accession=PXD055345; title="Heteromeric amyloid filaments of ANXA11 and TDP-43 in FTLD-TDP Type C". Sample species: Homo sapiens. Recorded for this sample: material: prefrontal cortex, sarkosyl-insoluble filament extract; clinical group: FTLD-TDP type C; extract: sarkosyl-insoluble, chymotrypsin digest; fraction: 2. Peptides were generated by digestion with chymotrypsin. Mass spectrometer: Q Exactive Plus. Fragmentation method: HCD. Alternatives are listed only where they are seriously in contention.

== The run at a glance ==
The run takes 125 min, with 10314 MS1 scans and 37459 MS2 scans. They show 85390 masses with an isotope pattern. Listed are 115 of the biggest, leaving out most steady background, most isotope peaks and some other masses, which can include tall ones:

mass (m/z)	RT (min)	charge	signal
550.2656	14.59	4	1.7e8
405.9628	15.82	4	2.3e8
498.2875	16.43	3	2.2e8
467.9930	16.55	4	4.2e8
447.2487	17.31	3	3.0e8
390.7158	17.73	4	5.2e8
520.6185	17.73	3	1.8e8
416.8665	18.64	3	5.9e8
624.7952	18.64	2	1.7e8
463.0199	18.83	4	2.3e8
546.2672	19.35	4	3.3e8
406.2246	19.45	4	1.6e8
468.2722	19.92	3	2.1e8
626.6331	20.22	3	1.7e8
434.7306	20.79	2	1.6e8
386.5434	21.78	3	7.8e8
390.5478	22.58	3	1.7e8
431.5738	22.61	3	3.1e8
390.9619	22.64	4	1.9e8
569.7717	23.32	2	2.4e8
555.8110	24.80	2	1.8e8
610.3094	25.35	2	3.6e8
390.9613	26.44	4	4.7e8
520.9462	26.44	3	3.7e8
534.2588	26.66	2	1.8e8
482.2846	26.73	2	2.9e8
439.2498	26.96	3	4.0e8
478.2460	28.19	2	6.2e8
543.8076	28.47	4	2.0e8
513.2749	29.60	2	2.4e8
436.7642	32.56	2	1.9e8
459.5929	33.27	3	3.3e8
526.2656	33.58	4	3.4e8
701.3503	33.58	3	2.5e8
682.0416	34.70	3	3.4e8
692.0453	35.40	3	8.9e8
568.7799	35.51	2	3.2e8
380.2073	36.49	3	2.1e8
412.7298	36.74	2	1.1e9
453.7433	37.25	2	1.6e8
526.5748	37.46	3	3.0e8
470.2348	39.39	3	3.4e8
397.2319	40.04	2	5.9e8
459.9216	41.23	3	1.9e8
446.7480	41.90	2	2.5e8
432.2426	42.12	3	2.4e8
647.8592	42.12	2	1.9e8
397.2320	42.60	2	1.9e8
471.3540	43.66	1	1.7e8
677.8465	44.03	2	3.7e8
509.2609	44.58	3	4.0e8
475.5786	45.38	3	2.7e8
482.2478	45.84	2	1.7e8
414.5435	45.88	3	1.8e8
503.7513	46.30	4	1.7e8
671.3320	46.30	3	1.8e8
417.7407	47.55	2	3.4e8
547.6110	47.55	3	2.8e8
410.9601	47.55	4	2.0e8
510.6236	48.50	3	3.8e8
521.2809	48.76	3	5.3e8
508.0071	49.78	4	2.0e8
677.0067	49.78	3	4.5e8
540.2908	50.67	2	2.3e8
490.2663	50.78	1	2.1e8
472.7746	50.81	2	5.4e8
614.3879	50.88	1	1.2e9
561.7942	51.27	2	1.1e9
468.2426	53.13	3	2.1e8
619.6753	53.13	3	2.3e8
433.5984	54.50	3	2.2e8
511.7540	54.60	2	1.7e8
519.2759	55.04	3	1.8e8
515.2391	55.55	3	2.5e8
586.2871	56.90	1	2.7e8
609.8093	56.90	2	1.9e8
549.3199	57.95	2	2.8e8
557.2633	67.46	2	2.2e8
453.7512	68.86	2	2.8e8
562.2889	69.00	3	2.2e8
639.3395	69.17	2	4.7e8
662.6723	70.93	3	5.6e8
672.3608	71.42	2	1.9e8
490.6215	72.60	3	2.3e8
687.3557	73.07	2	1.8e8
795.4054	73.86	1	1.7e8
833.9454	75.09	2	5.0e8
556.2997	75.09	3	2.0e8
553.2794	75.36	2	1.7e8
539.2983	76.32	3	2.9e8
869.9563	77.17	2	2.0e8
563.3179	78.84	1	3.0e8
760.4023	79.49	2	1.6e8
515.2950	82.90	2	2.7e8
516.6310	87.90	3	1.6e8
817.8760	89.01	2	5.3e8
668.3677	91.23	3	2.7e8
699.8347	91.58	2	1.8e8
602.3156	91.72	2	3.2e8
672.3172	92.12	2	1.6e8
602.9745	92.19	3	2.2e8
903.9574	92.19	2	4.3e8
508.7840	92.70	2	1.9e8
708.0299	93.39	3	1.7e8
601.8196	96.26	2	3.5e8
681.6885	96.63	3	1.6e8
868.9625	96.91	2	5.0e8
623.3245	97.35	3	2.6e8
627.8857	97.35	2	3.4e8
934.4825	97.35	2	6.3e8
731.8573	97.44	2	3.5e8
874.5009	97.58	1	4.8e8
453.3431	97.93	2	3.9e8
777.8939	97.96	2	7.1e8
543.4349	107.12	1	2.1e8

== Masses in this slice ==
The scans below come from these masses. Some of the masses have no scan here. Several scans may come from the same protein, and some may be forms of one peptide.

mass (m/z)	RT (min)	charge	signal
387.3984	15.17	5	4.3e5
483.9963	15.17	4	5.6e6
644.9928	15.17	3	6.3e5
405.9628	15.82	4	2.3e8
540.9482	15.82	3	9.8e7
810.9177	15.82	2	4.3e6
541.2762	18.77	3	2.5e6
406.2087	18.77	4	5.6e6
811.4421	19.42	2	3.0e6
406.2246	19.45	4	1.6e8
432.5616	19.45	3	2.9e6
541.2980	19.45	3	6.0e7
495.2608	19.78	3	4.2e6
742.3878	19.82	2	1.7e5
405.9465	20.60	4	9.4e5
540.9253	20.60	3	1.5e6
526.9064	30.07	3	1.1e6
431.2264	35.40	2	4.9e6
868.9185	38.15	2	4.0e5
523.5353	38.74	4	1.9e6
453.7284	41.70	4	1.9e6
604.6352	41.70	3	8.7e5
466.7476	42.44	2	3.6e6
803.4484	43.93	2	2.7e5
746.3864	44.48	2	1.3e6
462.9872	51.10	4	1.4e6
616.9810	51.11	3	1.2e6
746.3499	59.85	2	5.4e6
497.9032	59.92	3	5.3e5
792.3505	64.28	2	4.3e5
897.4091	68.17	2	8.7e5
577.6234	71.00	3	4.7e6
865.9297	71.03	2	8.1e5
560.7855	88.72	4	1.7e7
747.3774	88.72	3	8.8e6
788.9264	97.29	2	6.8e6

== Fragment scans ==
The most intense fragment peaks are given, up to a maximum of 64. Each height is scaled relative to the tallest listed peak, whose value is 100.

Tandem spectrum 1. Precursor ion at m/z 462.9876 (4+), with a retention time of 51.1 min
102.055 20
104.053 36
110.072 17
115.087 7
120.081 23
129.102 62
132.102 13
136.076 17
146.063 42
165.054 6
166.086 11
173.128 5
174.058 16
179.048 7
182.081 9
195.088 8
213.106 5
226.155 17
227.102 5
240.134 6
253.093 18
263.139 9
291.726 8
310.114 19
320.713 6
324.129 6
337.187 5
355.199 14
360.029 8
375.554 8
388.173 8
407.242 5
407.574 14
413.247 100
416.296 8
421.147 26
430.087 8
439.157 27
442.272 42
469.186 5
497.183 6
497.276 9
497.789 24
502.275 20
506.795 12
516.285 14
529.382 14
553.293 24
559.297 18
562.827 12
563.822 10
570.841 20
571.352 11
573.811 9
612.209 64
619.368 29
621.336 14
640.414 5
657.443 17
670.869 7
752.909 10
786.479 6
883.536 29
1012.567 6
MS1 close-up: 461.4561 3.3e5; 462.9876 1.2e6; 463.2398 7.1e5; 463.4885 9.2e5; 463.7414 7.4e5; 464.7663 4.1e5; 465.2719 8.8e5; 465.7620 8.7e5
Best candidate: [Acetyl]-MEGHDPKEPEQLRKL
ID confidence: 99%
From: a variant or close relative of Heterogeneous nuclear ribonucleoprotein A3 (HNRNPA3, P51991)
What each peak is: imm E = 102.055 | imm M = 104.053 | imm H = 110.072 | y1 = 132.102 | a1 = 146.063 | b1 = 174.058 | int(GH) = 195.088 | int(PK) = 226.155 | int(EP) = 227.102 | int(HD) = 253.093 | int(GHD) = 310.114 | y5-NH3++ = 320.713 | int(EGH) = 324.129 | int(PKE-H2O) = 337.187 | int(PKE) = 355.199 | y10+++ = 413.247 | y3 = 416.296 | int(EGHD) = 439.157 | y7++ = 442.272 | a4 = 469.186 | b4 = 497.183 | y12+++ = 497.276 | y8-H2O++ = 497.789 | y8++ = 506.795 | y13+++ = 516.285 | y4 = 529.382 | y14+++ = 559.297 | y9++ = 570.841 | b5 = 612.209 | y10++ = 619.368 | y5-NH3 = 640.414 | y5 = 657.443 | y6 = 786.479 | y7 = 883.536

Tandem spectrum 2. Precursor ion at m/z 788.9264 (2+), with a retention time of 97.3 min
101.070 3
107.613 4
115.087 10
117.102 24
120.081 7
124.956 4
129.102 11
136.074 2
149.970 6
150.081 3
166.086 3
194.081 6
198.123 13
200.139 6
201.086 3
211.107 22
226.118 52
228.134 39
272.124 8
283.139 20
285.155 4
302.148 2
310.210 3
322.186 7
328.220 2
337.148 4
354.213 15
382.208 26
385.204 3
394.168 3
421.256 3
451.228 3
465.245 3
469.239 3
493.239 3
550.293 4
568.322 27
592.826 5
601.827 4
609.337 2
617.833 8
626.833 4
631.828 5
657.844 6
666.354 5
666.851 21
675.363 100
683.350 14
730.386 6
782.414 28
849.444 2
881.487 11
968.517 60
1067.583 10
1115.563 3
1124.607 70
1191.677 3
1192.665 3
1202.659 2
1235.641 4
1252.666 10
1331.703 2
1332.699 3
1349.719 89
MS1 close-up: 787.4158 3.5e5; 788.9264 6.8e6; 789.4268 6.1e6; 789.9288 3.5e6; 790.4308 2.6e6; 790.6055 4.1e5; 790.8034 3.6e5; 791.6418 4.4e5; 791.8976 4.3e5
Best candidate: VQPQGVSVVDFVRF
ID confidence: 99%
From: Elongation factor Ts, mitochondrial (TSFM, P43897)
What each peak is: imm Q = 101.070 | imm F = 120.081 | y1 = 166.086 | int(QP-CO) = 198.123 | a2 = 200.139 | b2-NH3 = 211.107 | int(QP) = 226.118 | b2 = 228.134 | int(PQG) = 283.139 | int(QGV) = 285.155 | y2 = 322.186 | int(PQGV) = 382.208 | y3 = 421.256 | int(PQGVS) = 469.239 | b5-NH3 = 493.239 | y4 = 568.322 | b6 = 609.337 | y11-H2O++ = 617.833 | y11++ = 626.833 | y12-H2O++ = 666.354 | y12-NH3++ = 666.851 | y12++ = 675.363 | y5 = 683.350 | y13-H2O++ = 730.386 | y6 = 782.414 | y7 = 881.487 | y8 = 968.517 | y9 = 1067.583 | y10 = 1124.607 | y11-NH3 = 1235.641 | y11 = 1252.666 | y12-H2O = 1331.703 | y12-NH3 = 1332.699 | y12 = 1349.719

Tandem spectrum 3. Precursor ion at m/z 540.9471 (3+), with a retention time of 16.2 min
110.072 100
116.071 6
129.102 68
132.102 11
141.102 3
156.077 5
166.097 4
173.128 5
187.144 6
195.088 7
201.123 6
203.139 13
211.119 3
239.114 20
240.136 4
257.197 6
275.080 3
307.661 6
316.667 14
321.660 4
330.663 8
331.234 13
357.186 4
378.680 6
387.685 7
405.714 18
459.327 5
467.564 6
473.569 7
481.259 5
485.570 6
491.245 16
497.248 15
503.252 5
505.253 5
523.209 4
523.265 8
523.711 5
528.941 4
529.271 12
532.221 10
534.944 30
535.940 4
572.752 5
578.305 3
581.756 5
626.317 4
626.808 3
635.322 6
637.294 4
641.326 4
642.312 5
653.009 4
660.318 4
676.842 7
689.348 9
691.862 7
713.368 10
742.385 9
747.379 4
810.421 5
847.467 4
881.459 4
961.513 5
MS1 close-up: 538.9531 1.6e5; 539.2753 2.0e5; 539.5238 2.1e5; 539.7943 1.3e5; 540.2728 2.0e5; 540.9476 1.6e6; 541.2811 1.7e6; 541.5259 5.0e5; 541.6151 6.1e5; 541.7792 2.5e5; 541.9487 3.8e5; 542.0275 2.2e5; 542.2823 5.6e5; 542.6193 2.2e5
Best candidate: HTINGHNC[Carbamidomethyl]EVKKAL
ID confidence: 99%
From: Heterogeneous nuclear ribonucleoprotein A3 (HNRNPA3, P51991)
What each peak is: imm H = 110.072 | y1 = 132.102 | int(GH) = 195.088 | y2 = 203.139 | a2 = 211.119 | b2 = 239.114 | int(KK) = 257.197 | int(NC[Carbamidomethyl]) = 275.080 | b6-H2O++ = 321.660 | b6++ = 330.663 | y3 = 331.234 | b7-H2O++ = 378.680 | b7++ = 387.685 | y4 = 459.327 | y8++ = 481.259 | b5-H2O = 505.253 | b5 = 523.265 | b9-NH3++ = 523.711 | b9++ = 532.221 | precursor-H2O+++ = 534.944 | b10-H2O++ = 572.752 | y10++ = 578.305 | b10++ = 581.756 | y11-H2O++ = 626.317 | y11-NH3++ = 626.808 | y11++ = 635.322 | b11-NH3++ = 637.294 | b6-H2O = 642.312 | b6 = 660.318 | y12++ = 691.862 | y13++ = 742.385 | y7 = 847.467 | y8 = 961.513

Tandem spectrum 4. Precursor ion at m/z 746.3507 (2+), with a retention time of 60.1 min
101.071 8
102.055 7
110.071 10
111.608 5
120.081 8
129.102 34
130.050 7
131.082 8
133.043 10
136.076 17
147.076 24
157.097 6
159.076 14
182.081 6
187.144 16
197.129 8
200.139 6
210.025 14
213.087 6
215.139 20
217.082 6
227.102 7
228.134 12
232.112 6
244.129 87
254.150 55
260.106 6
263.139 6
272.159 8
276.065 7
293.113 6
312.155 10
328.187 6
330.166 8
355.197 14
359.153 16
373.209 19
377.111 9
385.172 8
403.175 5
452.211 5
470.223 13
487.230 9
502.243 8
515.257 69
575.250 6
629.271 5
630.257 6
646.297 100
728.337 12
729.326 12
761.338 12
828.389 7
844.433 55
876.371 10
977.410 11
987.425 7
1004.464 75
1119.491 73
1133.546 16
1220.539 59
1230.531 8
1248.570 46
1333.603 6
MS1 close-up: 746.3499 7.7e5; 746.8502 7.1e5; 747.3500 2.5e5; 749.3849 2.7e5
Best candidate: GTLTDC[Carbamidomethyl]VVMRDPQ
ID confidence: 99%
From: Heterogeneous nuclear ribonucleoprotein A3 (HNRNPA3, P51991)
What each peak is: imm Q = 101.071 | y1-NH3 = 130.050 | a2 = 131.082 | imm C(cam) = 133.043 | y1 = 147.076 | b2 = 159.076 | int(TL-CO) = 187.144 | int(TL-H2O) = 197.129 | int(DP) = 213.087 | int(TL) = 215.139 | int(TD) = 217.082 | y2-NH3 = 227.102 | int(C[Carbamidomethyl]V-CO) = 232.112 | y2 = 244.129 | b3-H2O = 254.150 | int(C[Carbamidomethyl]V) = 260.106 | b3 = 272.159 | int(DC[Carbamidomethyl]) = 276.065 | int(LTD-H2O) = 312.155 | int(LTD) = 330.166 | b4-H2O = 355.197 | y3 = 359.153 | b4 = 373.209 | int(TDC[Carbamidomethyl]) = 377.111 | int(MRD) = 403.175 | b5-H2O = 470.223 | int(VMRD) = 502.243 | y4 = 515.257 | y5-NH3 = 629.271 | b6-H2O = 630.257 | y5 = 646.297 | y6-NH3 = 728.337 | b7-H2O = 729.326 | b8-H2O = 828.389 | y7 = 844.433 | y8 = 1004.464 | y9 = 1119.491 | b10 = 1133.546 | y10 = 1220.539 | b11 = 1248.570

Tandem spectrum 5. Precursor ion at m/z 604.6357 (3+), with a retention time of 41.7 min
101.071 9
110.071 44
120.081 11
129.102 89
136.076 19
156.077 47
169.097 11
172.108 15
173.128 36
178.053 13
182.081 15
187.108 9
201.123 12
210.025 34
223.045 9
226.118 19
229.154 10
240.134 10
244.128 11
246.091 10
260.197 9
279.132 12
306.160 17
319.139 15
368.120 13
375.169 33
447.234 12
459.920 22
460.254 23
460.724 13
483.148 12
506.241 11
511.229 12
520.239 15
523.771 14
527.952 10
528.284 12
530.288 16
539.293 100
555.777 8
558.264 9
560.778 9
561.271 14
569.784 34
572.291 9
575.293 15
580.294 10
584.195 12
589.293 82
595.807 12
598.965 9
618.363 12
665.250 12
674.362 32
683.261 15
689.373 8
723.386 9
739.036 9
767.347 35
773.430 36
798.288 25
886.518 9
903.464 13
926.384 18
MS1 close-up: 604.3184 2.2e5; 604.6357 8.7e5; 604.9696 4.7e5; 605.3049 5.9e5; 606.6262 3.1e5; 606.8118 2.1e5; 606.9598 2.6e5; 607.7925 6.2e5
Best candidate: DDHDTVDKIVVQKYH
ID confidence: 99%
From: Heterogeneous nuclear ribonucleoprotein A3 (HNRNPA3, P51991)
What each peak is: imm Q = 101.071 | imm H = 110.071 | imm Y = 136.076 | y1 = 156.077 | y2 = 319.139 | b3 = 368.120 | y3 = 447.234 | b4 = 483.148 | b9-H2O++ = 511.229 | b9++ = 520.239 | y13+++ = 527.952 | y13+++ iso1 = 528.284 | y4-NH3 = 558.264 | y4 = 575.293 | b5 = 584.195 | precursor-NH3+++ = 598.965 | b6-H2O = 665.250 | y5 = 674.362 | b6 = 683.261 | y6 = 773.430 | b7 = 798.288 | y7 = 886.518 | b8 = 926.384

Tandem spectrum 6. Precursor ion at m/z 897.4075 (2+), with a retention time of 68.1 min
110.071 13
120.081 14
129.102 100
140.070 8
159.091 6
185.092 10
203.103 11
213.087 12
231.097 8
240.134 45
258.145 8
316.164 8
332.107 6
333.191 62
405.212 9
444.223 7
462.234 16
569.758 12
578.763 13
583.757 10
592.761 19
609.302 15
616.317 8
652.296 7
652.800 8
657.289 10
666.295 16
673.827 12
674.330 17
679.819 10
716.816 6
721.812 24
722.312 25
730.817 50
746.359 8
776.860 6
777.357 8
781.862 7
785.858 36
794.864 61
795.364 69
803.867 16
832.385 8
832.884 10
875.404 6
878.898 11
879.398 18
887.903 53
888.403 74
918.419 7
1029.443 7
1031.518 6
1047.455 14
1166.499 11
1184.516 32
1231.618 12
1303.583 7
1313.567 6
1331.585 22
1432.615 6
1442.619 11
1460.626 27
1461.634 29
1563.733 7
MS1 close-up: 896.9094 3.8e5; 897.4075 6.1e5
Best candidate: ETTDDSLREHFEKW isolated at M+1
ID confidence: 99%
From: Heterogeneous nuclear ribonucleoprotein A3 (HNRNPA3, P51991)
What each peak is: imm H = 110.071 | imm F = 120.081 | imm W = 159.091 | a2 = 203.103 | b2-H2O = 213.087 | b2 = 231.097 | int(EK-H2O) = 240.134 | int(EK) = 258.145 | y2-NH3 = 316.164 | int(TDD) = 332.107 | y2 = 333.191 | int(FEK) = 405.212 | y3-H2O = 444.223 | y3 = 462.234 | b10-H2O++ = 583.757 | b10++ = 592.761 | y4 = 609.302 | y9++ = 616.317 | b11-H2O++ = 657.289 | b11++ = 666.295 | y10++ = 673.827 | y10++ iso1 = 674.330 | b12-H2O++ = 721.812 | b12-H2O++ iso1 = 722.312 | b12++ = 730.817 | y5 = 746.359 | y12++ = 781.862 | b13-H2O++ = 785.858 | b13++ = 794.864 | b13++ iso1 = 795.364 | y13++ = 832.385 | y13++ iso1 = 832.884 | y6 = 875.404 | precursor-H2O++ = 887.903 | precursor-NH3++ = 888.403 | b8 = 918.419 | b9-H2O = 1029.443 | b9 = 1047.455 | b10-H2O = 1166.499 | b10 = 1184.516 | y9 = 1231.618 | a11 = 1303.583 | b11-H2O = 1313.567 | b11 = 1331.585 | b12-H2O = 1442.619 | b12 = 1460.626 | b12 iso1 = 1461.634

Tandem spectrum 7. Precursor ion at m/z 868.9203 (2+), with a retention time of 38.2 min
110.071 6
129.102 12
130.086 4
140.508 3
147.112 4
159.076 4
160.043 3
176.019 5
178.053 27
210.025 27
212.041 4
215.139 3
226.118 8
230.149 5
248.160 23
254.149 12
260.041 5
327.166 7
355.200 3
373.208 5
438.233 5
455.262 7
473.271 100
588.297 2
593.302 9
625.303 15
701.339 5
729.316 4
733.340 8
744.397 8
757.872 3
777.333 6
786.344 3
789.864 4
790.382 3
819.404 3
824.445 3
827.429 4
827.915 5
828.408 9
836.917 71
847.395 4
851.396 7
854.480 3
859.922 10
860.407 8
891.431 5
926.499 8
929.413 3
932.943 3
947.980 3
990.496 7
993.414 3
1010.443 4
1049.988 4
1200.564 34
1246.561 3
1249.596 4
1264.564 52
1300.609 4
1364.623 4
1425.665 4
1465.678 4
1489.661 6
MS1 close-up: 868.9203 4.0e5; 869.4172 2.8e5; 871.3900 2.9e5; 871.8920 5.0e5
Relative to scan 4, the neutral mass is about 245.14 Da heavier. Shared peaks include scan 4's b2 and b4. Shifted by that mass: scan 4's y5 to 891.431 (y7 here), y8 to 1249.596 (y10 here), y9 to 1364.623 (y11 here), y10 to 1465.678 (y12 here).
Best candidate: GTLTDC[Carbamidomethyl]VVM[Oxidation]RDPQTK
ID confidence: 99%
From: Heterogeneous nuclear ribonucleoprotein A3 (HNRNPA3, P51991)
What each peak is: y1-H2O = 129.102 | y1-NH3 = 130.086 | y1 = 147.112 | b2 = 159.076 | int(TL) = 215.139 | int(PQ) = 226.118 | y2-H2O = 230.149 | y2 = 248.160 | b3-H2O = 254.149 | int(PQT) = 327.166 | b4-H2O = 355.200 | b4 = 373.208 | y4-H2O = 455.262 | y4 = 473.271 | y5 = 588.297 | y10-CH4SO++ = 593.302 | y10++ = 625.303 | y12-CH4SO++ = 701.339 | b7-H2O = 729.316 | y12++ = 733.340 | y6 = 744.397 | y7-CH4SO = 827.429 | precursor-CH4SO++ = 836.917 | precursor-NH3++ = 860.407 | y7 = 891.431 | y8-CH4SO = 926.499 | y8 = 990.496 | b11-CH4SO = 1200.564 | b11-H2O = 1246.561 | y10 = 1249.596 | b11 = 1264.564 | y11 = 1364.623 | y12 = 1465.678 | b13 = 1489.661

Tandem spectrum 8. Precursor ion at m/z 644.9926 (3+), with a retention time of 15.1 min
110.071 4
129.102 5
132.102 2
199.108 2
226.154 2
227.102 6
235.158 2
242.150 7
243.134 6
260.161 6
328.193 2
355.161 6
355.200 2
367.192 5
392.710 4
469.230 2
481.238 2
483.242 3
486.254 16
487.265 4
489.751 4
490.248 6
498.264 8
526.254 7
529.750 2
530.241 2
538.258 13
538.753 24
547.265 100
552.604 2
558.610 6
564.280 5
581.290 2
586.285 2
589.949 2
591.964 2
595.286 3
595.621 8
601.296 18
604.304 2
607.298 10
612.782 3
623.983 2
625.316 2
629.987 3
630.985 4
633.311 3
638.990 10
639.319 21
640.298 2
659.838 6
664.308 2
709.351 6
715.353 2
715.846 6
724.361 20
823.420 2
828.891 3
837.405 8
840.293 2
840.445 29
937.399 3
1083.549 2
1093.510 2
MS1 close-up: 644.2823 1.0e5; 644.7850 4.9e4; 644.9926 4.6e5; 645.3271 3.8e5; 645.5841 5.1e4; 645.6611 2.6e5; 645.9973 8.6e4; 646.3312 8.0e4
Best candidate: RRRGEEGHDPKEPEQL
ID confidence: 99%
From: Heterogeneous nuclear ribonucleoprotein A3 (HNRNPA3, P51991)
What each peak is: imm H = 110.071 | y1 = 132.102 | int(EP-CO) = 199.108 | b3-H2O++ = 226.154 | int(EP) = 227.102 | b3++ = 235.158 | y2-H2O = 242.150 | y2-NH3 = 243.134 | y2 = 260.161 | b5++ = 328.193 | int(PEQ) = 355.161 | int(PKE) = 355.200 | b6++ = 392.710 | y4-NH3 = 469.230 | b8-NH3++ = 481.238 | y4 = 486.254 | b8++ = 489.751 | b9-H2O++ = 538.258 | b9-NH3++ = 538.753 | b9++ = 547.265 | int(PKEPE) = 581.290 | precursor-H2O+++ = 638.990 | precursor-NH3+++ = 639.319 | b11++ = 659.838 | int(PKEPEQ) = 709.351 | b12-H2O++ = 715.353 | b12-NH3++ = 715.846 | b12++ = 724.361 | b7-H2O = 823.420 | b14-NH3++ = 828.891 | b14++ = 837.405 | y7 = 840.445 | b9 = 1093.510

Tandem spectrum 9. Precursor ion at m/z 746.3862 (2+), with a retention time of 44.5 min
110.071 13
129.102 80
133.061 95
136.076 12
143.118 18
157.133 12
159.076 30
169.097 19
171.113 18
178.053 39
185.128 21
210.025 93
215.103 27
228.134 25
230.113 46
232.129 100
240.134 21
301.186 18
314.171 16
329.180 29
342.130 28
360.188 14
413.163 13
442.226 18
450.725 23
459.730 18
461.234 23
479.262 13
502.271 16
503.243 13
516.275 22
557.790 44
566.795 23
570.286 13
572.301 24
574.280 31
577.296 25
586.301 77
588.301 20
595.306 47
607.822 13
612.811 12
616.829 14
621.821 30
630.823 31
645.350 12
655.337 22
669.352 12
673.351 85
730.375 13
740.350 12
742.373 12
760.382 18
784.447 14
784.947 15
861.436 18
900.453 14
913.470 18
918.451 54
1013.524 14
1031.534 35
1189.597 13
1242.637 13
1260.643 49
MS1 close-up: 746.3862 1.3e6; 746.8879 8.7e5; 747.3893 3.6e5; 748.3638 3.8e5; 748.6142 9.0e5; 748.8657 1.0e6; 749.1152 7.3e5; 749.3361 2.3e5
Best candidate: TGTKDAVSTGLTGAVN
ID confidence: 99%
From: Perilipin-4 (PLIN4, Q96Q06)
What each peak is: y1 = 133.061 | int(AV-CO) = 143.118 | b2 = 159.076 | int(AV) = 171.113 | y2-NH3 = 215.103 | int(GAV) = 228.134 | int(TGA) = 230.113 | y2 = 232.129 | int(GLTG) = 329.180 | y4 = 360.188 | b10-H2O++ = 450.725 | b10++ = 459.730 | y5 = 461.234 | b5 = 503.243 | b11++ = 516.275 | b12-H2O++ = 557.790 | b12++ = 566.795 | b6 = 574.280 | b13-H2O++ = 586.301 | b13++ = 595.306 | y13-H2O++ = 607.822 | y13++ = 616.829 | b14-H2O++ = 621.821 | b14++ = 630.823 | b7-H2O = 655.337 | b7 = 673.351 | b8-H2O = 742.373 | b8 = 760.382 | b9 = 861.436 | b10 = 918.451 | b11-H2O = 1013.524 | b11 = 1031.534 | b13 = 1189.597 | b14-H2O = 1242.637 | b14 = 1260.643

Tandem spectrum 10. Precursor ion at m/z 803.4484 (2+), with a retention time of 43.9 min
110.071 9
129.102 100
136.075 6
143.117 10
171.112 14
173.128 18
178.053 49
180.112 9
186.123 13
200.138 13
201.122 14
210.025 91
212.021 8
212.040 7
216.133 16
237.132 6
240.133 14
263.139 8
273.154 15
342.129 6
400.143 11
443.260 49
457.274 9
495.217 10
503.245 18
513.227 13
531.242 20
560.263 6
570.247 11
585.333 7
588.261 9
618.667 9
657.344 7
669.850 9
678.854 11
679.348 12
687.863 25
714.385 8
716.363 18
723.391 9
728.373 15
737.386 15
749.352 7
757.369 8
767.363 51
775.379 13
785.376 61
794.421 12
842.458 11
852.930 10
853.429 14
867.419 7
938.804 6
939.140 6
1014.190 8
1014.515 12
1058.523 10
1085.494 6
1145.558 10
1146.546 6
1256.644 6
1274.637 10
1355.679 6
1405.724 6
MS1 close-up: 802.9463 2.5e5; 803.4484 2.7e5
Best candidate: AKGTVQTGVDTSKTVL isolated at M+1
ID confidence: 80%
From: Perilipin-4 (PLIN4, Q96Q06), if the peptide is right
What each peak is: b2 = 200.138 | b3-NH3 = 240.133 | b5 = 457.274 | b6 = 585.333 | b14-H2O++ = 678.854 | b14-NH3++ = 679.348 | b14++ = 687.863 | b15++ = 737.386 | precursor-NH3++ = 794.421 | b9 = 842.458 | b11 = 1058.523 | b12 = 1145.558 | b13-NH3 = 1256.644 | y14 = 1405.724

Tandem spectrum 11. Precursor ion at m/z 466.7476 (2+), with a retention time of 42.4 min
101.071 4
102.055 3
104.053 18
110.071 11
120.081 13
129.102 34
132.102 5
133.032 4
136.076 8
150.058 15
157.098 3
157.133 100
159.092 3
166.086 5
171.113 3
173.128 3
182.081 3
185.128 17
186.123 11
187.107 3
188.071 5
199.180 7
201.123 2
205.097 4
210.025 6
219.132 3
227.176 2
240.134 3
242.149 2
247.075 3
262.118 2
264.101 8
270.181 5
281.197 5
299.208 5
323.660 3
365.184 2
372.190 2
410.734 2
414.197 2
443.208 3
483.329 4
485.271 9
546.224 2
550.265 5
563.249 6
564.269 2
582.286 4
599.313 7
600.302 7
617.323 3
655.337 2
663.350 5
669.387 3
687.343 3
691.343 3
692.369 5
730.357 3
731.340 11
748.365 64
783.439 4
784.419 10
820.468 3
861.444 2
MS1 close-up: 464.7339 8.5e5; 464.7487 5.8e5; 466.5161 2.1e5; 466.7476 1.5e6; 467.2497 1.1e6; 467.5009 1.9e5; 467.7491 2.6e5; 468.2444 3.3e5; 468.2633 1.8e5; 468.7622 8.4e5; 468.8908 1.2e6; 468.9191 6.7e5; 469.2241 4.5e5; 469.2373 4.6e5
Best candidate: AIGKLGENM
ID confidence: 98%
From: Elongation factor Ts, mitochondrial (TSFM, P43897)
What each peak is: imm E = 102.055 | imm M = 104.053 | y1 = 150.058 | a2 = 157.133 | int(IG) = 171.113 | b2 = 185.128 | int(GK) = 186.123 | b3 = 242.149 | y2-NH3 = 247.075 | y2 = 264.101 | int(IGK) = 299.208 | int(LGEN) = 414.197 | b5 = 483.329 | y5-NH3 = 546.224 | y5 = 563.249 | b7 = 669.387 | y6 = 691.343 | y7-H2O = 730.357 | y7-NH3 = 731.340 | y7 = 748.365 | b8 = 783.439 | y8 = 861.444

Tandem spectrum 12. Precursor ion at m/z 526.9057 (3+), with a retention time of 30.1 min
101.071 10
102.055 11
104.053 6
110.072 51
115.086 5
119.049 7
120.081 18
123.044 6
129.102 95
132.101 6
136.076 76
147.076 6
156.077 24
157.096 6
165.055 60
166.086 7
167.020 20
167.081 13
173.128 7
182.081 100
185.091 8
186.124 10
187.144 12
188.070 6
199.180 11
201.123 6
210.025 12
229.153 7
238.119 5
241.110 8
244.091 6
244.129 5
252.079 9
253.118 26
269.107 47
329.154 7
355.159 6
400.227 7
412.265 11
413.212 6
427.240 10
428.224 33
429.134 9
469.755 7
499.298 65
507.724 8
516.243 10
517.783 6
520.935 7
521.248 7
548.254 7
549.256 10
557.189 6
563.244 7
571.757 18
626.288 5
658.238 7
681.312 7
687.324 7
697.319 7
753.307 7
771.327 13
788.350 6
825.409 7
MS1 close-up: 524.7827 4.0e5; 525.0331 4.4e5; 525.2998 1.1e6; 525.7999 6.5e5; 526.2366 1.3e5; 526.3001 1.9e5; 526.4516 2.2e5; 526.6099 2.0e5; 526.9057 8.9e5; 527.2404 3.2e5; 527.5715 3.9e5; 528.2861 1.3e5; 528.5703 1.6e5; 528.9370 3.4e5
Best candidate: MHC[Carbamidomethyl]QTLKDQPSAY
ID confidence: 99%
From: Elongation factor Ts, mitochondrial (TSFM, P43897)
What each peak is: imm Q = 101.071 | imm M = 104.053 | imm H = 110.072 | imm Y = 136.076 | y1 = 182.081 | a2 = 241.110 | y2 = 253.118 | b2 = 269.107 | b3 = 429.134 | b8++ = 507.724 | b4 = 557.189 | b9-NH3++ = 563.244 | b9++ = 571.757 | b5 = 658.238 | b6-H2O = 753.307 | b6 = 771.327

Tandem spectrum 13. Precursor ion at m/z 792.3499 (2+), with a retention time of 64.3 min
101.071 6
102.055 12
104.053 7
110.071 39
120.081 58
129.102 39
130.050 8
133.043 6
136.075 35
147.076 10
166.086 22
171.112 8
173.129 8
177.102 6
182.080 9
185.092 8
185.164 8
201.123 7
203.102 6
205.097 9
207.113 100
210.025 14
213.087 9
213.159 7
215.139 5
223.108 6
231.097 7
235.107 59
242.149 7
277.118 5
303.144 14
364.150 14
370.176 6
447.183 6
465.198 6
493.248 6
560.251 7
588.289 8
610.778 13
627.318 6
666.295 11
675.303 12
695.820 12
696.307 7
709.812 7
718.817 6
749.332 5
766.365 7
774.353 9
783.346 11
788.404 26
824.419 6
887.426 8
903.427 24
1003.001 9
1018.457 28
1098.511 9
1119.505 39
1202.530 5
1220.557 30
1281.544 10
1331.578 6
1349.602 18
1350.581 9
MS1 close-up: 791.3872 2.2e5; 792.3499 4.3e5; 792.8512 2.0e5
Best candidate: SFETTDDSLREHF
ID confidence: 99%
From: Heterogeneous nuclear ribonucleoprotein A3 (HNRNPA3, P51991)
What each peak is: imm E = 102.055 | imm H = 110.071 | imm F = 120.081 | y1 = 166.086 | int(SL-CO) = 173.129 | int(TT-H2O) = 185.092 | int(SL) = 201.123 | int(TT) = 203.102 | a2 = 207.113 | int(ET-H2O) = 213.087 | int(ET) = 231.097 | b2 = 235.107 | int(FE) = 277.118 | y2 = 303.144 | b3 = 364.150 | b4-H2O = 447.183 | b4 = 465.198 | y9++ = 560.251 | y4 = 588.289 | y10++ = 610.778 | y11-H2O++ = 666.295 | y11++ = 675.303 | b12++ = 709.812 | precursor-H2O++ = 783.346 | y6 = 788.404 | y7 = 903.427 | y8 = 1018.457 | y9 = 1119.505 | y10-H2O = 1202.530 | y10 = 1220.557 | b11 = 1281.544 | y11-H2O = 1331.578 | y11 = 1349.602

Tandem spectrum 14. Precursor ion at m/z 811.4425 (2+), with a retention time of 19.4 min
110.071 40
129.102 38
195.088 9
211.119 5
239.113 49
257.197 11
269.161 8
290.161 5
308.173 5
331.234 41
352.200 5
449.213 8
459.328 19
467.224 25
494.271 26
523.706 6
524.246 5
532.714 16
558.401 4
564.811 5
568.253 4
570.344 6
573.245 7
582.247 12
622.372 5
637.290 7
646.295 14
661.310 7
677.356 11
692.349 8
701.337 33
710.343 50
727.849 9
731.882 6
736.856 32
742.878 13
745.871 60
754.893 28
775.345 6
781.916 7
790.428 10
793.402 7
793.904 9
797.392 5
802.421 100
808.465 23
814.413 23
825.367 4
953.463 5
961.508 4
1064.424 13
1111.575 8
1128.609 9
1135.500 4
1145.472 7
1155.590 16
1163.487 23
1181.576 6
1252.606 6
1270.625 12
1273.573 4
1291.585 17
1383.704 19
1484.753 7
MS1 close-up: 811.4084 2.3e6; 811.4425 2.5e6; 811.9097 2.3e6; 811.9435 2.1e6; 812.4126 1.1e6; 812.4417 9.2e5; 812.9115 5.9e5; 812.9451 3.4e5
Best candidate: RAVSREDSVKPGAHL
ID confidence: 90%
From: Heterogeneous nuclear ribonucleoprotein A3 (HNRNPA3, P51991)
What each peak is: imm H = 110.071 | b2-NH3 = 211.119 | y2 = 269.161 | y5 = 494.271 | b10++ = 564.811 | b5 = 570.344 | y6 = 622.372 | b13++ = 677.356 | b7-NH3 = 797.392 | y8 = 808.465 | b7 = 814.413 | b10-NH3 = 1111.575 | b10 = 1128.609

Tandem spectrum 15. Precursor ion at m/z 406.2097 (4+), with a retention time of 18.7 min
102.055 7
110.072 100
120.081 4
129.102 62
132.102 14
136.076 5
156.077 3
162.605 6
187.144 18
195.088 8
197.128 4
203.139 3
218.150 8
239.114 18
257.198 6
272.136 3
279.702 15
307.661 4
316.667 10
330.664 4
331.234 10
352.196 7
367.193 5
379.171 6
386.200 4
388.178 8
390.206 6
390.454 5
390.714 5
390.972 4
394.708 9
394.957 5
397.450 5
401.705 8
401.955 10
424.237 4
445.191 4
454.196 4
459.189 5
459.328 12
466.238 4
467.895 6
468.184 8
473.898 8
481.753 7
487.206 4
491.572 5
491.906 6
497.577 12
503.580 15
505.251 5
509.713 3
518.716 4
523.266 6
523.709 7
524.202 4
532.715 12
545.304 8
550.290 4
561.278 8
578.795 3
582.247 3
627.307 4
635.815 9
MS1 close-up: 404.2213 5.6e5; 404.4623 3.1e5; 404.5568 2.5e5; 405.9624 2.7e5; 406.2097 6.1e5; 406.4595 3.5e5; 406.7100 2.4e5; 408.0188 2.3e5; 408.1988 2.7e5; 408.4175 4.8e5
Relative to scan 3, this peptide measures about 0.99 Da heavier. The peaks in common include scan 3's b2, b5, b6++, y1, y2, y3 and y4. Shifted by that mass, divided by the ion's charge: that scan's b7++ to 388.178, b9++ to 532.715, b10++ to 582.247, y8++ to 481.753, y10++ to 578.795.
Best candidate: HTINGHN[Deamidated]C[Carbamidomethyl]EVKKAL
ID confidence: 99%
From: Heterogeneous nuclear ribonucleoprotein A3 (HNRNPA3, P51991)
What each peak is: imm E = 102.055 | imm H = 110.072 | y1 = 132.102 | int(GH) = 195.088 | y2 = 203.139 | b2 = 239.114 | int(KK) = 257.198 | y5++ = 279.702 | b6++ = 330.664 | y3 = 331.234 | b3 = 352.196 | y9+++ = 367.193 | b7-H2O++ = 379.171 | y10+++ = 386.200 | b7++ = 388.178 | precursor-H2O++++ = 401.705 | precursor-NH3++++ = 401.955 | y7++ = 424.237 | b8-H2O++ = 459.189 | y4 = 459.328 | b4 = 466.238 | b12+++ = 473.898 | y8++ = 481.753 | b13+++ = 497.577 | b5-H2O = 505.251 | b5 = 523.266 | b9-H2O++ = 523.709 | b9-NH3++ = 524.202 | b9++ = 532.715 | y10++ = 578.795 | b10++ = 582.247 | y11-NH3++ = 627.307 | y11++ = 635.815

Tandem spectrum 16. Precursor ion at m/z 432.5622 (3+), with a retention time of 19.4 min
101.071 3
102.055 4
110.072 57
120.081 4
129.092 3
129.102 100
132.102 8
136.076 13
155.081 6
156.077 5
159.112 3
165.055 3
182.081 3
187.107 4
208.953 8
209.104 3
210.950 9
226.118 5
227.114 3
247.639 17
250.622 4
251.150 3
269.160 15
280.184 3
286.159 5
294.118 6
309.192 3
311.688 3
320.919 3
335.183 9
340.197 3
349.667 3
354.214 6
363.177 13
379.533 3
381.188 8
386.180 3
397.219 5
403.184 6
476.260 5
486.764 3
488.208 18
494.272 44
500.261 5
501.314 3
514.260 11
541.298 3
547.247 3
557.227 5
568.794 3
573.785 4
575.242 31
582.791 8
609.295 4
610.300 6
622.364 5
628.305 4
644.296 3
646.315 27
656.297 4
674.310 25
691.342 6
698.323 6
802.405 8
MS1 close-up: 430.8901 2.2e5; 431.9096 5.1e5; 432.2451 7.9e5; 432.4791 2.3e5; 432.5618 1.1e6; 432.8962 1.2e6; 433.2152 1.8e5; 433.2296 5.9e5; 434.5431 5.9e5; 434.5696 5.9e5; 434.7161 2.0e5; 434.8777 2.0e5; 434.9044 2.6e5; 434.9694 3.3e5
Against scan 14, this peptide measures about 326.21 Da lighter. Recurring here: scan 14's y2, y5 and y6. Moved by the same mass, divided by the ion's charge: that scan's b7 to 488.208 (b4 here), b10 to 802.405 (b7 here), b13++ to 514.260 (b10++ here).
Best candidate: SREDSVKPGAHL
ID confidence: 99%
From: Heterogeneous nuclear ribonucleoprotein A3 (HNRNPA3, P51991)
What each peak is: imm E = 102.055 | imm H = 110.072 | y1 = 132.102 | int(PG) = 155.081 | int(SV-CO) = 159.112 | int(SV) = 187.107 | int(AH) = 209.104 | int(PGA) = 226.118 | b2-NH3 = 227.114 | y5++ = 247.639 | y2-H2O = 251.150 | y2 = 269.160 | y6++ = 311.688 | y3 = 340.197 | int(KPGA) = 354.214 | int(PGAH) = 363.177 | y4 = 397.219 | b4 = 488.208 | y5 = 494.272 | b10++ = 514.260 | a5 = 547.247 | b5-H2O = 557.227 | b11-H2O++ = 573.785 | b5 = 575.242 | b11++ = 582.791 | y6 = 622.364 | a6 = 646.315 | b6-H2O = 656.297 | b6 = 674.310 | b7 = 802.405

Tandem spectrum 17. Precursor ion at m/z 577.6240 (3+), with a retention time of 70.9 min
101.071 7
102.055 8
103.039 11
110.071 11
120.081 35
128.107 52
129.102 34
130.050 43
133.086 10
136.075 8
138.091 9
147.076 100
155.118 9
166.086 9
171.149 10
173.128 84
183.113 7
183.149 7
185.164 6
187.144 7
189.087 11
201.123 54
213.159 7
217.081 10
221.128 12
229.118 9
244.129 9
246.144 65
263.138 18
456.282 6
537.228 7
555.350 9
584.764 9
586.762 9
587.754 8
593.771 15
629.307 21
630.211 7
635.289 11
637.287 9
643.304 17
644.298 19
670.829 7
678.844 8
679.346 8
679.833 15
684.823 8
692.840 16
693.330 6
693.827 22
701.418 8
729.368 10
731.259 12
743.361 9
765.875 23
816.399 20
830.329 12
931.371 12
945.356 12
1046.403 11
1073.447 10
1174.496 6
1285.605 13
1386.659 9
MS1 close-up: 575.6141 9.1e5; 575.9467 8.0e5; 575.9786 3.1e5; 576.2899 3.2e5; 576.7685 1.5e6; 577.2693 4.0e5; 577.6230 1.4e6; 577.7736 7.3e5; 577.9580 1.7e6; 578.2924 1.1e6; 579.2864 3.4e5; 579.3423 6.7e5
Best candidate: VTFDDHDTVDKIVVQ
ID confidence: 99%
From: Heterogeneous nuclear ribonucleoprotein A3 (HNRNPA3, P51991)
What each peak is: imm Q = 101.071 | imm H = 110.071 | imm F = 120.081 | y1-NH3 = 130.050 | y1 = 147.076 | a2 = 173.128 | b2-H2O = 183.113 | int(IV-CO) = 185.164 | int(DT-CO) = 189.087 | b2 = 201.123 | int(IV) = 213.159 | int(DT) = 217.081 | y2-NH3 = 229.118 | int(DK) = 244.129 | y2 = 246.144 | int(VDKI) = 456.282 | b11++ = 637.287 | b12-H2O++ = 684.823 | b12++ = 693.827 | y6 = 701.418 | b13++ = 743.361 | y13++ = 765.875 | y14++ = 816.399 | b7 = 830.329 | b8 = 931.371 | b12 = 1386.659

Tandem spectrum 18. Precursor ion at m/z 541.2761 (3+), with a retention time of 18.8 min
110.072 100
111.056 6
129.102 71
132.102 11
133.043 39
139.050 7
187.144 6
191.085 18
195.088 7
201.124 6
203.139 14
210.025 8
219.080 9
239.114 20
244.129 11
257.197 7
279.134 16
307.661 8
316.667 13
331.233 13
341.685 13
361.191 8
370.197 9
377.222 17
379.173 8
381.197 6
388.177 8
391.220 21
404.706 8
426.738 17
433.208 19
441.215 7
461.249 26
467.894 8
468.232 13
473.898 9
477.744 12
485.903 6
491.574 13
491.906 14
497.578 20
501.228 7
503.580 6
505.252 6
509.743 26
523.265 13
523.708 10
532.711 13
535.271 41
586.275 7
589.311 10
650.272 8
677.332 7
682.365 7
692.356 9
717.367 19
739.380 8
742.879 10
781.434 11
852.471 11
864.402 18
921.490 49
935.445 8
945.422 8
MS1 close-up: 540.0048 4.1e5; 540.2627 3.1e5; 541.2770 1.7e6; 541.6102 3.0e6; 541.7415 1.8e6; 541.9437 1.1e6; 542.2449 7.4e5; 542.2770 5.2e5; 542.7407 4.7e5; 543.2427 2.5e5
The same neutral mass as scan 15, at another charge and at about the same time. Recurring here: that scan's b2, b5, b7++, b9++, y1, y2 and y3.
Best candidate: HTINGHN[Deamidated]C[Carbamidomethyl]EVKKAL
ID confidence: 85%
Close rivals: HTIN[Deamidated]GHNC[Carbamidomethyl]EVKKAL (prob. 15%)
From: Heterogeneous nuclear ribonucleoprotein A3 (HNRNPA3, P51991)
What each peak is for the leading candidate: imm H = 110.072 | b2-H2O++ = 111.056 | y1 = 132.102 | imm C(cam) = 133.043 | y2 = 203.139 | b2 = 239.114 | y3 = 331.233 | b7-H2O++ = 379.173 | b7++ = 388.177 | b5-H2O = 505.252 | b5 = 523.265 | b9-H2O++ = 523.708 | b9++ = 532.711 | precursor-H2O+++ = 535.271 | y12++ = 692.356 | y13++ = 742.879

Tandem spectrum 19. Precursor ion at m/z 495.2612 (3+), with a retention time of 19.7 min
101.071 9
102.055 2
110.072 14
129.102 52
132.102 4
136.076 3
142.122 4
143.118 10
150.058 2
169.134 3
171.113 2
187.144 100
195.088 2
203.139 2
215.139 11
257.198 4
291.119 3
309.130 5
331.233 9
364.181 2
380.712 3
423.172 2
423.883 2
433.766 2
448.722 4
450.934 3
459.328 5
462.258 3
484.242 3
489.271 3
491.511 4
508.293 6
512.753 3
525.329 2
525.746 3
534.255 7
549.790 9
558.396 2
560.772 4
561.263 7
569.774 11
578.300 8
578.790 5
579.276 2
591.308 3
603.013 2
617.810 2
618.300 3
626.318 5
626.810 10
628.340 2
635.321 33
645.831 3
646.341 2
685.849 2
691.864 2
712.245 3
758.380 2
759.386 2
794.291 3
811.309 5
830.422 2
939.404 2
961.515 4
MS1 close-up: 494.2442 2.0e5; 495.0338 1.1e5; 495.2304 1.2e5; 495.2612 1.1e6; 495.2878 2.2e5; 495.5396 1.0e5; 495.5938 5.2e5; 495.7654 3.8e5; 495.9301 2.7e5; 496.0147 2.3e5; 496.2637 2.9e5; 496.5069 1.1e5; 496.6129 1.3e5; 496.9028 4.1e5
Relative to scan 3, the neutral mass is about 137.06 Da lighter. Recurring here: that scan's y1, y2, y3, y4, y8, y10++, y11++ and y12++.
Best candidate: TINGHNC[Carbamidomethyl]EVKKAL
ID confidence: 99%
From: Heterogeneous nuclear ribonucleoprotein A3 (HNRNPA3, P51991)
What each peak is: imm E = 102.055 | imm H = 110.072 | y1 = 132.102 | a2 = 187.144 | int(GH) = 195.088 | y2 = 203.139 | b2 = 215.139 | int(KK) = 257.198 | int(NGH) = 309.130 | y3 = 331.233 | int(NGHN) = 423.172 | y11+++ = 423.883 | y4 = 459.328 | y9++ = 549.790 | y5 = 558.396 | y10++ = 578.300 | y11-H2O++ = 626.318 | y11-NH3++ = 626.810 | y11++ = 635.321 | y12++ = 691.864 | y8 = 961.515

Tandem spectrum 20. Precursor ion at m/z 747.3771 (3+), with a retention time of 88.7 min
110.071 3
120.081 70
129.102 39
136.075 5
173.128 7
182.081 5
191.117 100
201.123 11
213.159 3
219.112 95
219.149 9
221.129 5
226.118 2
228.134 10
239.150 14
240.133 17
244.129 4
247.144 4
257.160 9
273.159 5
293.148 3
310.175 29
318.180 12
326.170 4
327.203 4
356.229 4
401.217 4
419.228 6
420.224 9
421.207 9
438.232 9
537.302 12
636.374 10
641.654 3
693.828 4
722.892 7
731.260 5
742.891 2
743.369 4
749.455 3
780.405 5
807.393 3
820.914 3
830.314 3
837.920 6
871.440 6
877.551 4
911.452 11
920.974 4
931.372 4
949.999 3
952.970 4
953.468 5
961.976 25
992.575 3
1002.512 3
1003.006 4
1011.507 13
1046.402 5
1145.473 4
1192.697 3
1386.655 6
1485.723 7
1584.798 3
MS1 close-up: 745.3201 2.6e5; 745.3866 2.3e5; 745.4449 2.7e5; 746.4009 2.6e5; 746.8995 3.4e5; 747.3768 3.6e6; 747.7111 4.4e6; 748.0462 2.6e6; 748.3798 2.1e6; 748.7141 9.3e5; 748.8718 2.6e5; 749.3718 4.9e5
Best candidate: AFVTFDDHDTVDKIVVQKY
ID confidence: 99%
From: Heterogeneous nuclear ribonucleoprotein A3 (HNRNPA3, P51991)
What each peak is: imm H = 110.071 | imm F = 120.081 | imm Y = 136.075 | int(VT-CO) = 173.128 | y1 = 182.081 | a2 = 191.117 | int(VT) = 201.123 | int(IV) = 213.159 | b2 = 219.112 | int(FV-CO) = 219.149 | int(VQ) = 228.134 | int(DK) = 244.129 | int(FV) = 247.144 | int(QK) = 257.160 | y2-NH3 = 293.148 | y2 = 310.175 | b3 = 318.180 | int(VVQ) = 327.203 | int(VQK) = 356.229 | b4-H2O = 401.217 | b4 = 419.228 | y3-H2O = 420.224 | y3-NH3 = 421.207 | y3 = 438.232 | y4 = 537.302 | y5 = 636.374 | y16+++ = 641.654 | y12++ = 722.892 | y6 = 749.455 | y13++ = 780.405 | y14++ = 837.920 | y7 = 877.551 | y15++ = 911.452 | y16-H2O++ = 952.970 | y16-NH3++ = 953.468 | y16++ = 961.976 | y8 = 992.575 | y17-H2O++ = 1002.512 | y17-NH3++ = 1003.006 | y17++ = 1011.507 | y10 = 1192.697

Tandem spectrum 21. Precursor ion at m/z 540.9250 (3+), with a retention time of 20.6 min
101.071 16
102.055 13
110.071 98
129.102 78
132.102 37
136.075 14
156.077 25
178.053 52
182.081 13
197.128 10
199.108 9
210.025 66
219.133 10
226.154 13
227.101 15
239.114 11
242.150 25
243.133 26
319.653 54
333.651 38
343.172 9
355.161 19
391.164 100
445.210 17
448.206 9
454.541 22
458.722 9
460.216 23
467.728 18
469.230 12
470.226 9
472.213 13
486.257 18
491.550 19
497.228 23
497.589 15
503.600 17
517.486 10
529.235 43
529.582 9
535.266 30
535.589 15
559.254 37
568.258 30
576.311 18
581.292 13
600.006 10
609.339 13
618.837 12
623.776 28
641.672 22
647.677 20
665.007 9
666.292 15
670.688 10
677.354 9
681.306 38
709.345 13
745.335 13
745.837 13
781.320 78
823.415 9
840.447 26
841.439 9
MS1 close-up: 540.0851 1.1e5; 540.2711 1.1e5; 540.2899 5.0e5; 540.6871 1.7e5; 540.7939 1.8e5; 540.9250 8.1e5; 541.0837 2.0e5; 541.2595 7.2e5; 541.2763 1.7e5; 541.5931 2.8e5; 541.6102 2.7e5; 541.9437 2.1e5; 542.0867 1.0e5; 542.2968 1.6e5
Against scan 8, this peptide measures about 312.20 Da lighter. The peaks in common include that scan's y1, y4 and y7. Moved by the same mass, divided by the ion's charge: that scan's b8++ to 333.651 (b6++ here), b9 to 781.320 (b7 here), b9++ to 391.164 (b7++ here), b12++ to 568.258 (b10++ here), b14++ to 681.306 (b12++ here).
Best candidate: RGEEGHDPKEPEQL
ID confidence: 99%
From: Heterogeneous nuclear ribonucleoprotein A3 (HNRNPA3, P51991)
What each peak is: imm Q = 101.071 | imm E = 102.055 | imm H = 110.071 | y1 = 132.102 | int(EP-CO) = 199.108 | int(PK) = 226.154 | int(EP) = 227.101 | y2-H2O = 242.150 | y2-NH3 = 243.133 | b6++ = 333.651 | b3 = 343.172 | int(PEQ) = 355.161 | b7++ = 391.164 | y4-NH3 = 469.230 | int(DPKE) = 470.226 | b4 = 472.213 | y4 = 486.257 | b5 = 529.235 | b10-H2O++ = 559.254 | b10++ = 568.258 | int(PKEPE) = 581.292 | b6 = 666.292 | b12++ = 681.306 | b13++ = 745.335 | b13++ iso1 = 745.837 | b7 = 781.320 | y7-NH3 = 823.415 | y7 = 840.447

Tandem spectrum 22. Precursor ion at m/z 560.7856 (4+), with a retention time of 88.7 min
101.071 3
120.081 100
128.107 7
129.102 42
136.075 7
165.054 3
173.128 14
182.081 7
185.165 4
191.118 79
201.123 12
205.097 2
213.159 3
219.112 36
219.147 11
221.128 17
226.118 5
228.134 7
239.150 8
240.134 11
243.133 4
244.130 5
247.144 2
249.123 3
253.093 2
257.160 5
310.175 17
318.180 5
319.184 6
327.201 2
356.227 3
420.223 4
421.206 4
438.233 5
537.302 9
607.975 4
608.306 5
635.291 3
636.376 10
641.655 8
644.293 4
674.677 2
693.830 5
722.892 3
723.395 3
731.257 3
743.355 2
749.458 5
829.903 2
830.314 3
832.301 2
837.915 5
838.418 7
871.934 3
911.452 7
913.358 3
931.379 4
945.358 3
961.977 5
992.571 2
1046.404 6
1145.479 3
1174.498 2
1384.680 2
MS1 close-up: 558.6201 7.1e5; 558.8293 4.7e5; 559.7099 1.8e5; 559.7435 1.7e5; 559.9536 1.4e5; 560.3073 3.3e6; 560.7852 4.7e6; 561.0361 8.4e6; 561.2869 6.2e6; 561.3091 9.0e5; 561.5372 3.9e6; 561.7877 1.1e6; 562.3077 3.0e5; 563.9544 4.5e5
Same neutral mass as scan 20, in a different charge state and at about the same time. Shared peaks include that scan's y5, y6, y8, y12++, y14++, y15++, y16++ and y16+++.
Best candidate: AFVTFDDHDTVDKIVVQKY
ID confidence: 99%
From: Heterogeneous nuclear ribonucleoprotein A3 (HNRNPA3, P51991)
What each peak is: imm Q = 101.071 | imm F = 120.081 | imm Y = 136.075 | int(VT-CO) = 173.128 | y1 = 182.081 | int(IV-CO) = 185.165 | a2 = 191.118 | int(VT) = 201.123 | int(IV) = 213.159 | b2 = 219.112 | int(FV-CO) = 219.147 | int(TF-CO) = 221.128 | int(VQ) = 228.134 | int(DK) = 244.130 | int(FV) = 247.144 | int(TF) = 249.123 | int(DH) = 253.093 | int(QK) = 257.160 | y2 = 310.175 | b3 = 318.180 | int(VVQ) = 327.201 | int(VQK) = 356.227 | y3-H2O = 420.223 | y3-NH3 = 421.206 | y3 = 438.233 | y4 = 537.302 | y15+++ = 607.975 | y15+++ iso1 = 608.306 | y5 = 636.376 | y16+++ = 641.655 | y17+++ = 674.677 | y12++ = 722.892 | y12++ iso1 = 723.395 | y6 = 749.458 | y14++ = 837.915 | y14++ iso1 = 838.418 | y15++ = 911.452 | y16++ = 961.977 | y8 = 992.571

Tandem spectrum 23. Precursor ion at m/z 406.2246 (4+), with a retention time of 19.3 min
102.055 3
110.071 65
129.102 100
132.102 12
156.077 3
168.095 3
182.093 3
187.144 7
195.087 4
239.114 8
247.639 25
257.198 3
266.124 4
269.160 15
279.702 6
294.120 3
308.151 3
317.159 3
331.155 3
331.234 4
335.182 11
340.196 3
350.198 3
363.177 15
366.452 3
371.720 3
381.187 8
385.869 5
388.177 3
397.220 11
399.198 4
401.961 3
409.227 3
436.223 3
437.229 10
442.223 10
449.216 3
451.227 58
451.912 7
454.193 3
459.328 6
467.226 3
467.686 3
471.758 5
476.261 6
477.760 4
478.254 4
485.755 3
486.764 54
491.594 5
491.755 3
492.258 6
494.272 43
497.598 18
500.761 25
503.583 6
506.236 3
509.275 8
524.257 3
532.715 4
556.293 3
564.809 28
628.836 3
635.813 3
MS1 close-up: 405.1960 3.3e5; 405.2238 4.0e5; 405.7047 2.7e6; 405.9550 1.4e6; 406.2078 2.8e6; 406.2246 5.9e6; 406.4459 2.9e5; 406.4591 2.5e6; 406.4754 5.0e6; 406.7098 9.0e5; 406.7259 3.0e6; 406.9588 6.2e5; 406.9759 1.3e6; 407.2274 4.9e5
Same neutral mass as scan 14, in a different charge state and at about the same time. Shared peaks include that scan's b10++, y2 and y5.
Best candidate: RAVSREDSVKPGAHL
ID confidence: 99%
From: Heterogeneous nuclear ribonucleoprotein A3 (HNRNPA3, P51991)
What each peak is: imm E = 102.055 | imm H = 110.071 | y1 = 132.102 | y5++ = 247.639 | int(GAH) = 266.124 | y2 = 269.160 | y3 = 340.196 | b6++ = 350.198 | int(PGAH) = 363.177 | y4 = 397.220 | b7-NH3++ = 399.198 | b11+++ = 409.227 | b8-H2O++ = 442.223 | b8++ = 451.227 | b13+++ = 451.912 | b9-H2O++ = 491.755 | y5 = 494.272 | b14+++ = 497.598 | b9++ = 500.761 | b10-NH3++ = 556.293 | b10++ = 564.809

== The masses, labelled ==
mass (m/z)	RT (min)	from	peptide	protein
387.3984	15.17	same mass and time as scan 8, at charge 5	RRRGEEGHDPKEPEQL	HNRNPA3
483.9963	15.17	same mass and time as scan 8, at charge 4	RRRGEEGHDPKEPEQL	HNRNPA3
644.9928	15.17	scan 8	RRRGEEGHDPKEPEQL	HNRNPA3
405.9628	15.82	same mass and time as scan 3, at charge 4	HTINGHNC[Carbamidomethyl]EVKKAL	HNRNPA3
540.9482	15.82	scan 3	HTINGHNC[Carbamidomethyl]EVKKAL	HNRNPA3
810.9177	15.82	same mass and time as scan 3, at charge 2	HTINGHNC[Carbamidomethyl]EVKKAL	HNRNPA3
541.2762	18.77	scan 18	HTINGHN[Deamidated]C[Carbamidomethyl]EVKKAL (site uncertain)	HNRNPA3
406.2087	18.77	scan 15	HTINGHN[Deamidated]C[Carbamidomethyl]EVKKAL	HNRNPA3
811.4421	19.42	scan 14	RAVSREDSVKPGAHL	HNRNPA3
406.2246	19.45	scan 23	RAVSREDSVKPGAHL	HNRNPA3
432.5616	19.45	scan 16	SREDSVKPGAHL	HNRNPA3
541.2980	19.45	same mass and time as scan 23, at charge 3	RAVSREDSVKPGAHL	HNRNPA3
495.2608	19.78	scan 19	TINGHNC[Carbamidomethyl]EVKKAL	HNRNPA3
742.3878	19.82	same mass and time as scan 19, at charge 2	TINGHNC[Carbamidomethyl]EVKKAL	HNRNPA3
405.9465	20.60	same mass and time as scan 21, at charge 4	RGEEGHDPKEPEQL	HNRNPA3
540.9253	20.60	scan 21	RGEEGHDPKEPEQL	HNRNPA3
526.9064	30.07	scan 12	MHC[Carbamidomethyl]QTLKDQPSAY	TSFM
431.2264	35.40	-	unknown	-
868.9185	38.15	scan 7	GTLTDC[Carbamidomethyl]VVM[Oxidation]RDPQTK	HNRNPA3
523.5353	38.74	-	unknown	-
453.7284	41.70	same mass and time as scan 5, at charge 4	DDHDTVDKIVVQKYH	HNRNPA3
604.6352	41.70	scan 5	DDHDTVDKIVVQKYH	HNRNPA3
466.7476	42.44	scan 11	AIGKLGENM	TSFM
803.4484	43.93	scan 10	AKGTVQTGVDTSKTVL isolated at M+1 (uncertain)	PLIN4, if the peptide is right
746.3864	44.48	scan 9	TGTKDAVSTGLTGAVN	PLIN4
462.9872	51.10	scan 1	[Acetyl]-MEGHDPKEPEQLRKL	a variant or close relative of HNRNPA3
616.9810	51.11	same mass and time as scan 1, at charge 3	[Acetyl]-MEGHDPKEPEQLRKL	a variant or close relative of HNRNPA3
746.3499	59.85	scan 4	GTLTDC[Carbamidomethyl]VVMRDPQ	HNRNPA3
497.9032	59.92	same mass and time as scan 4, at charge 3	GTLTDC[Carbamidomethyl]VVMRDPQ	HNRNPA3
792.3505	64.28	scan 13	SFETTDDSLREHF	HNRNPA3
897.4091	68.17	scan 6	ETTDDSLREHFEKW isolated at M+1	HNRNPA3
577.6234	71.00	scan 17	VTFDDHDTVDKIVVQ	HNRNPA3
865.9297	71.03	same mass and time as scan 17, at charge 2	VTFDDHDTVDKIVVQ	HNRNPA3
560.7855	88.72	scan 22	AFVTFDDHDTVDKIVVQKY	HNRNPA3
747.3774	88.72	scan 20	AFVTFDDHDTVDKIVVQKY	HNRNPA3
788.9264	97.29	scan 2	VQPQGVSVVDFVRF	TSFM

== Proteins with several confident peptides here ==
- Scans 1, 3, 4, 5, 6, 7, 8, 13, 14, 15, 16, 17, 18, 19, 20, 21, 22 and 23: 14 peptides of Heterogeneous nuclear ribonucleoprotein A3 (HNRNPA3, P51991) or of its close relatives.
- Scans 2, 11 and 12: 3 peptides of Elongation factor Ts, mitochondrial (TSFM, P43897). These scans cover residues 147-159, 189-197 and 300-313 of its 325 residues.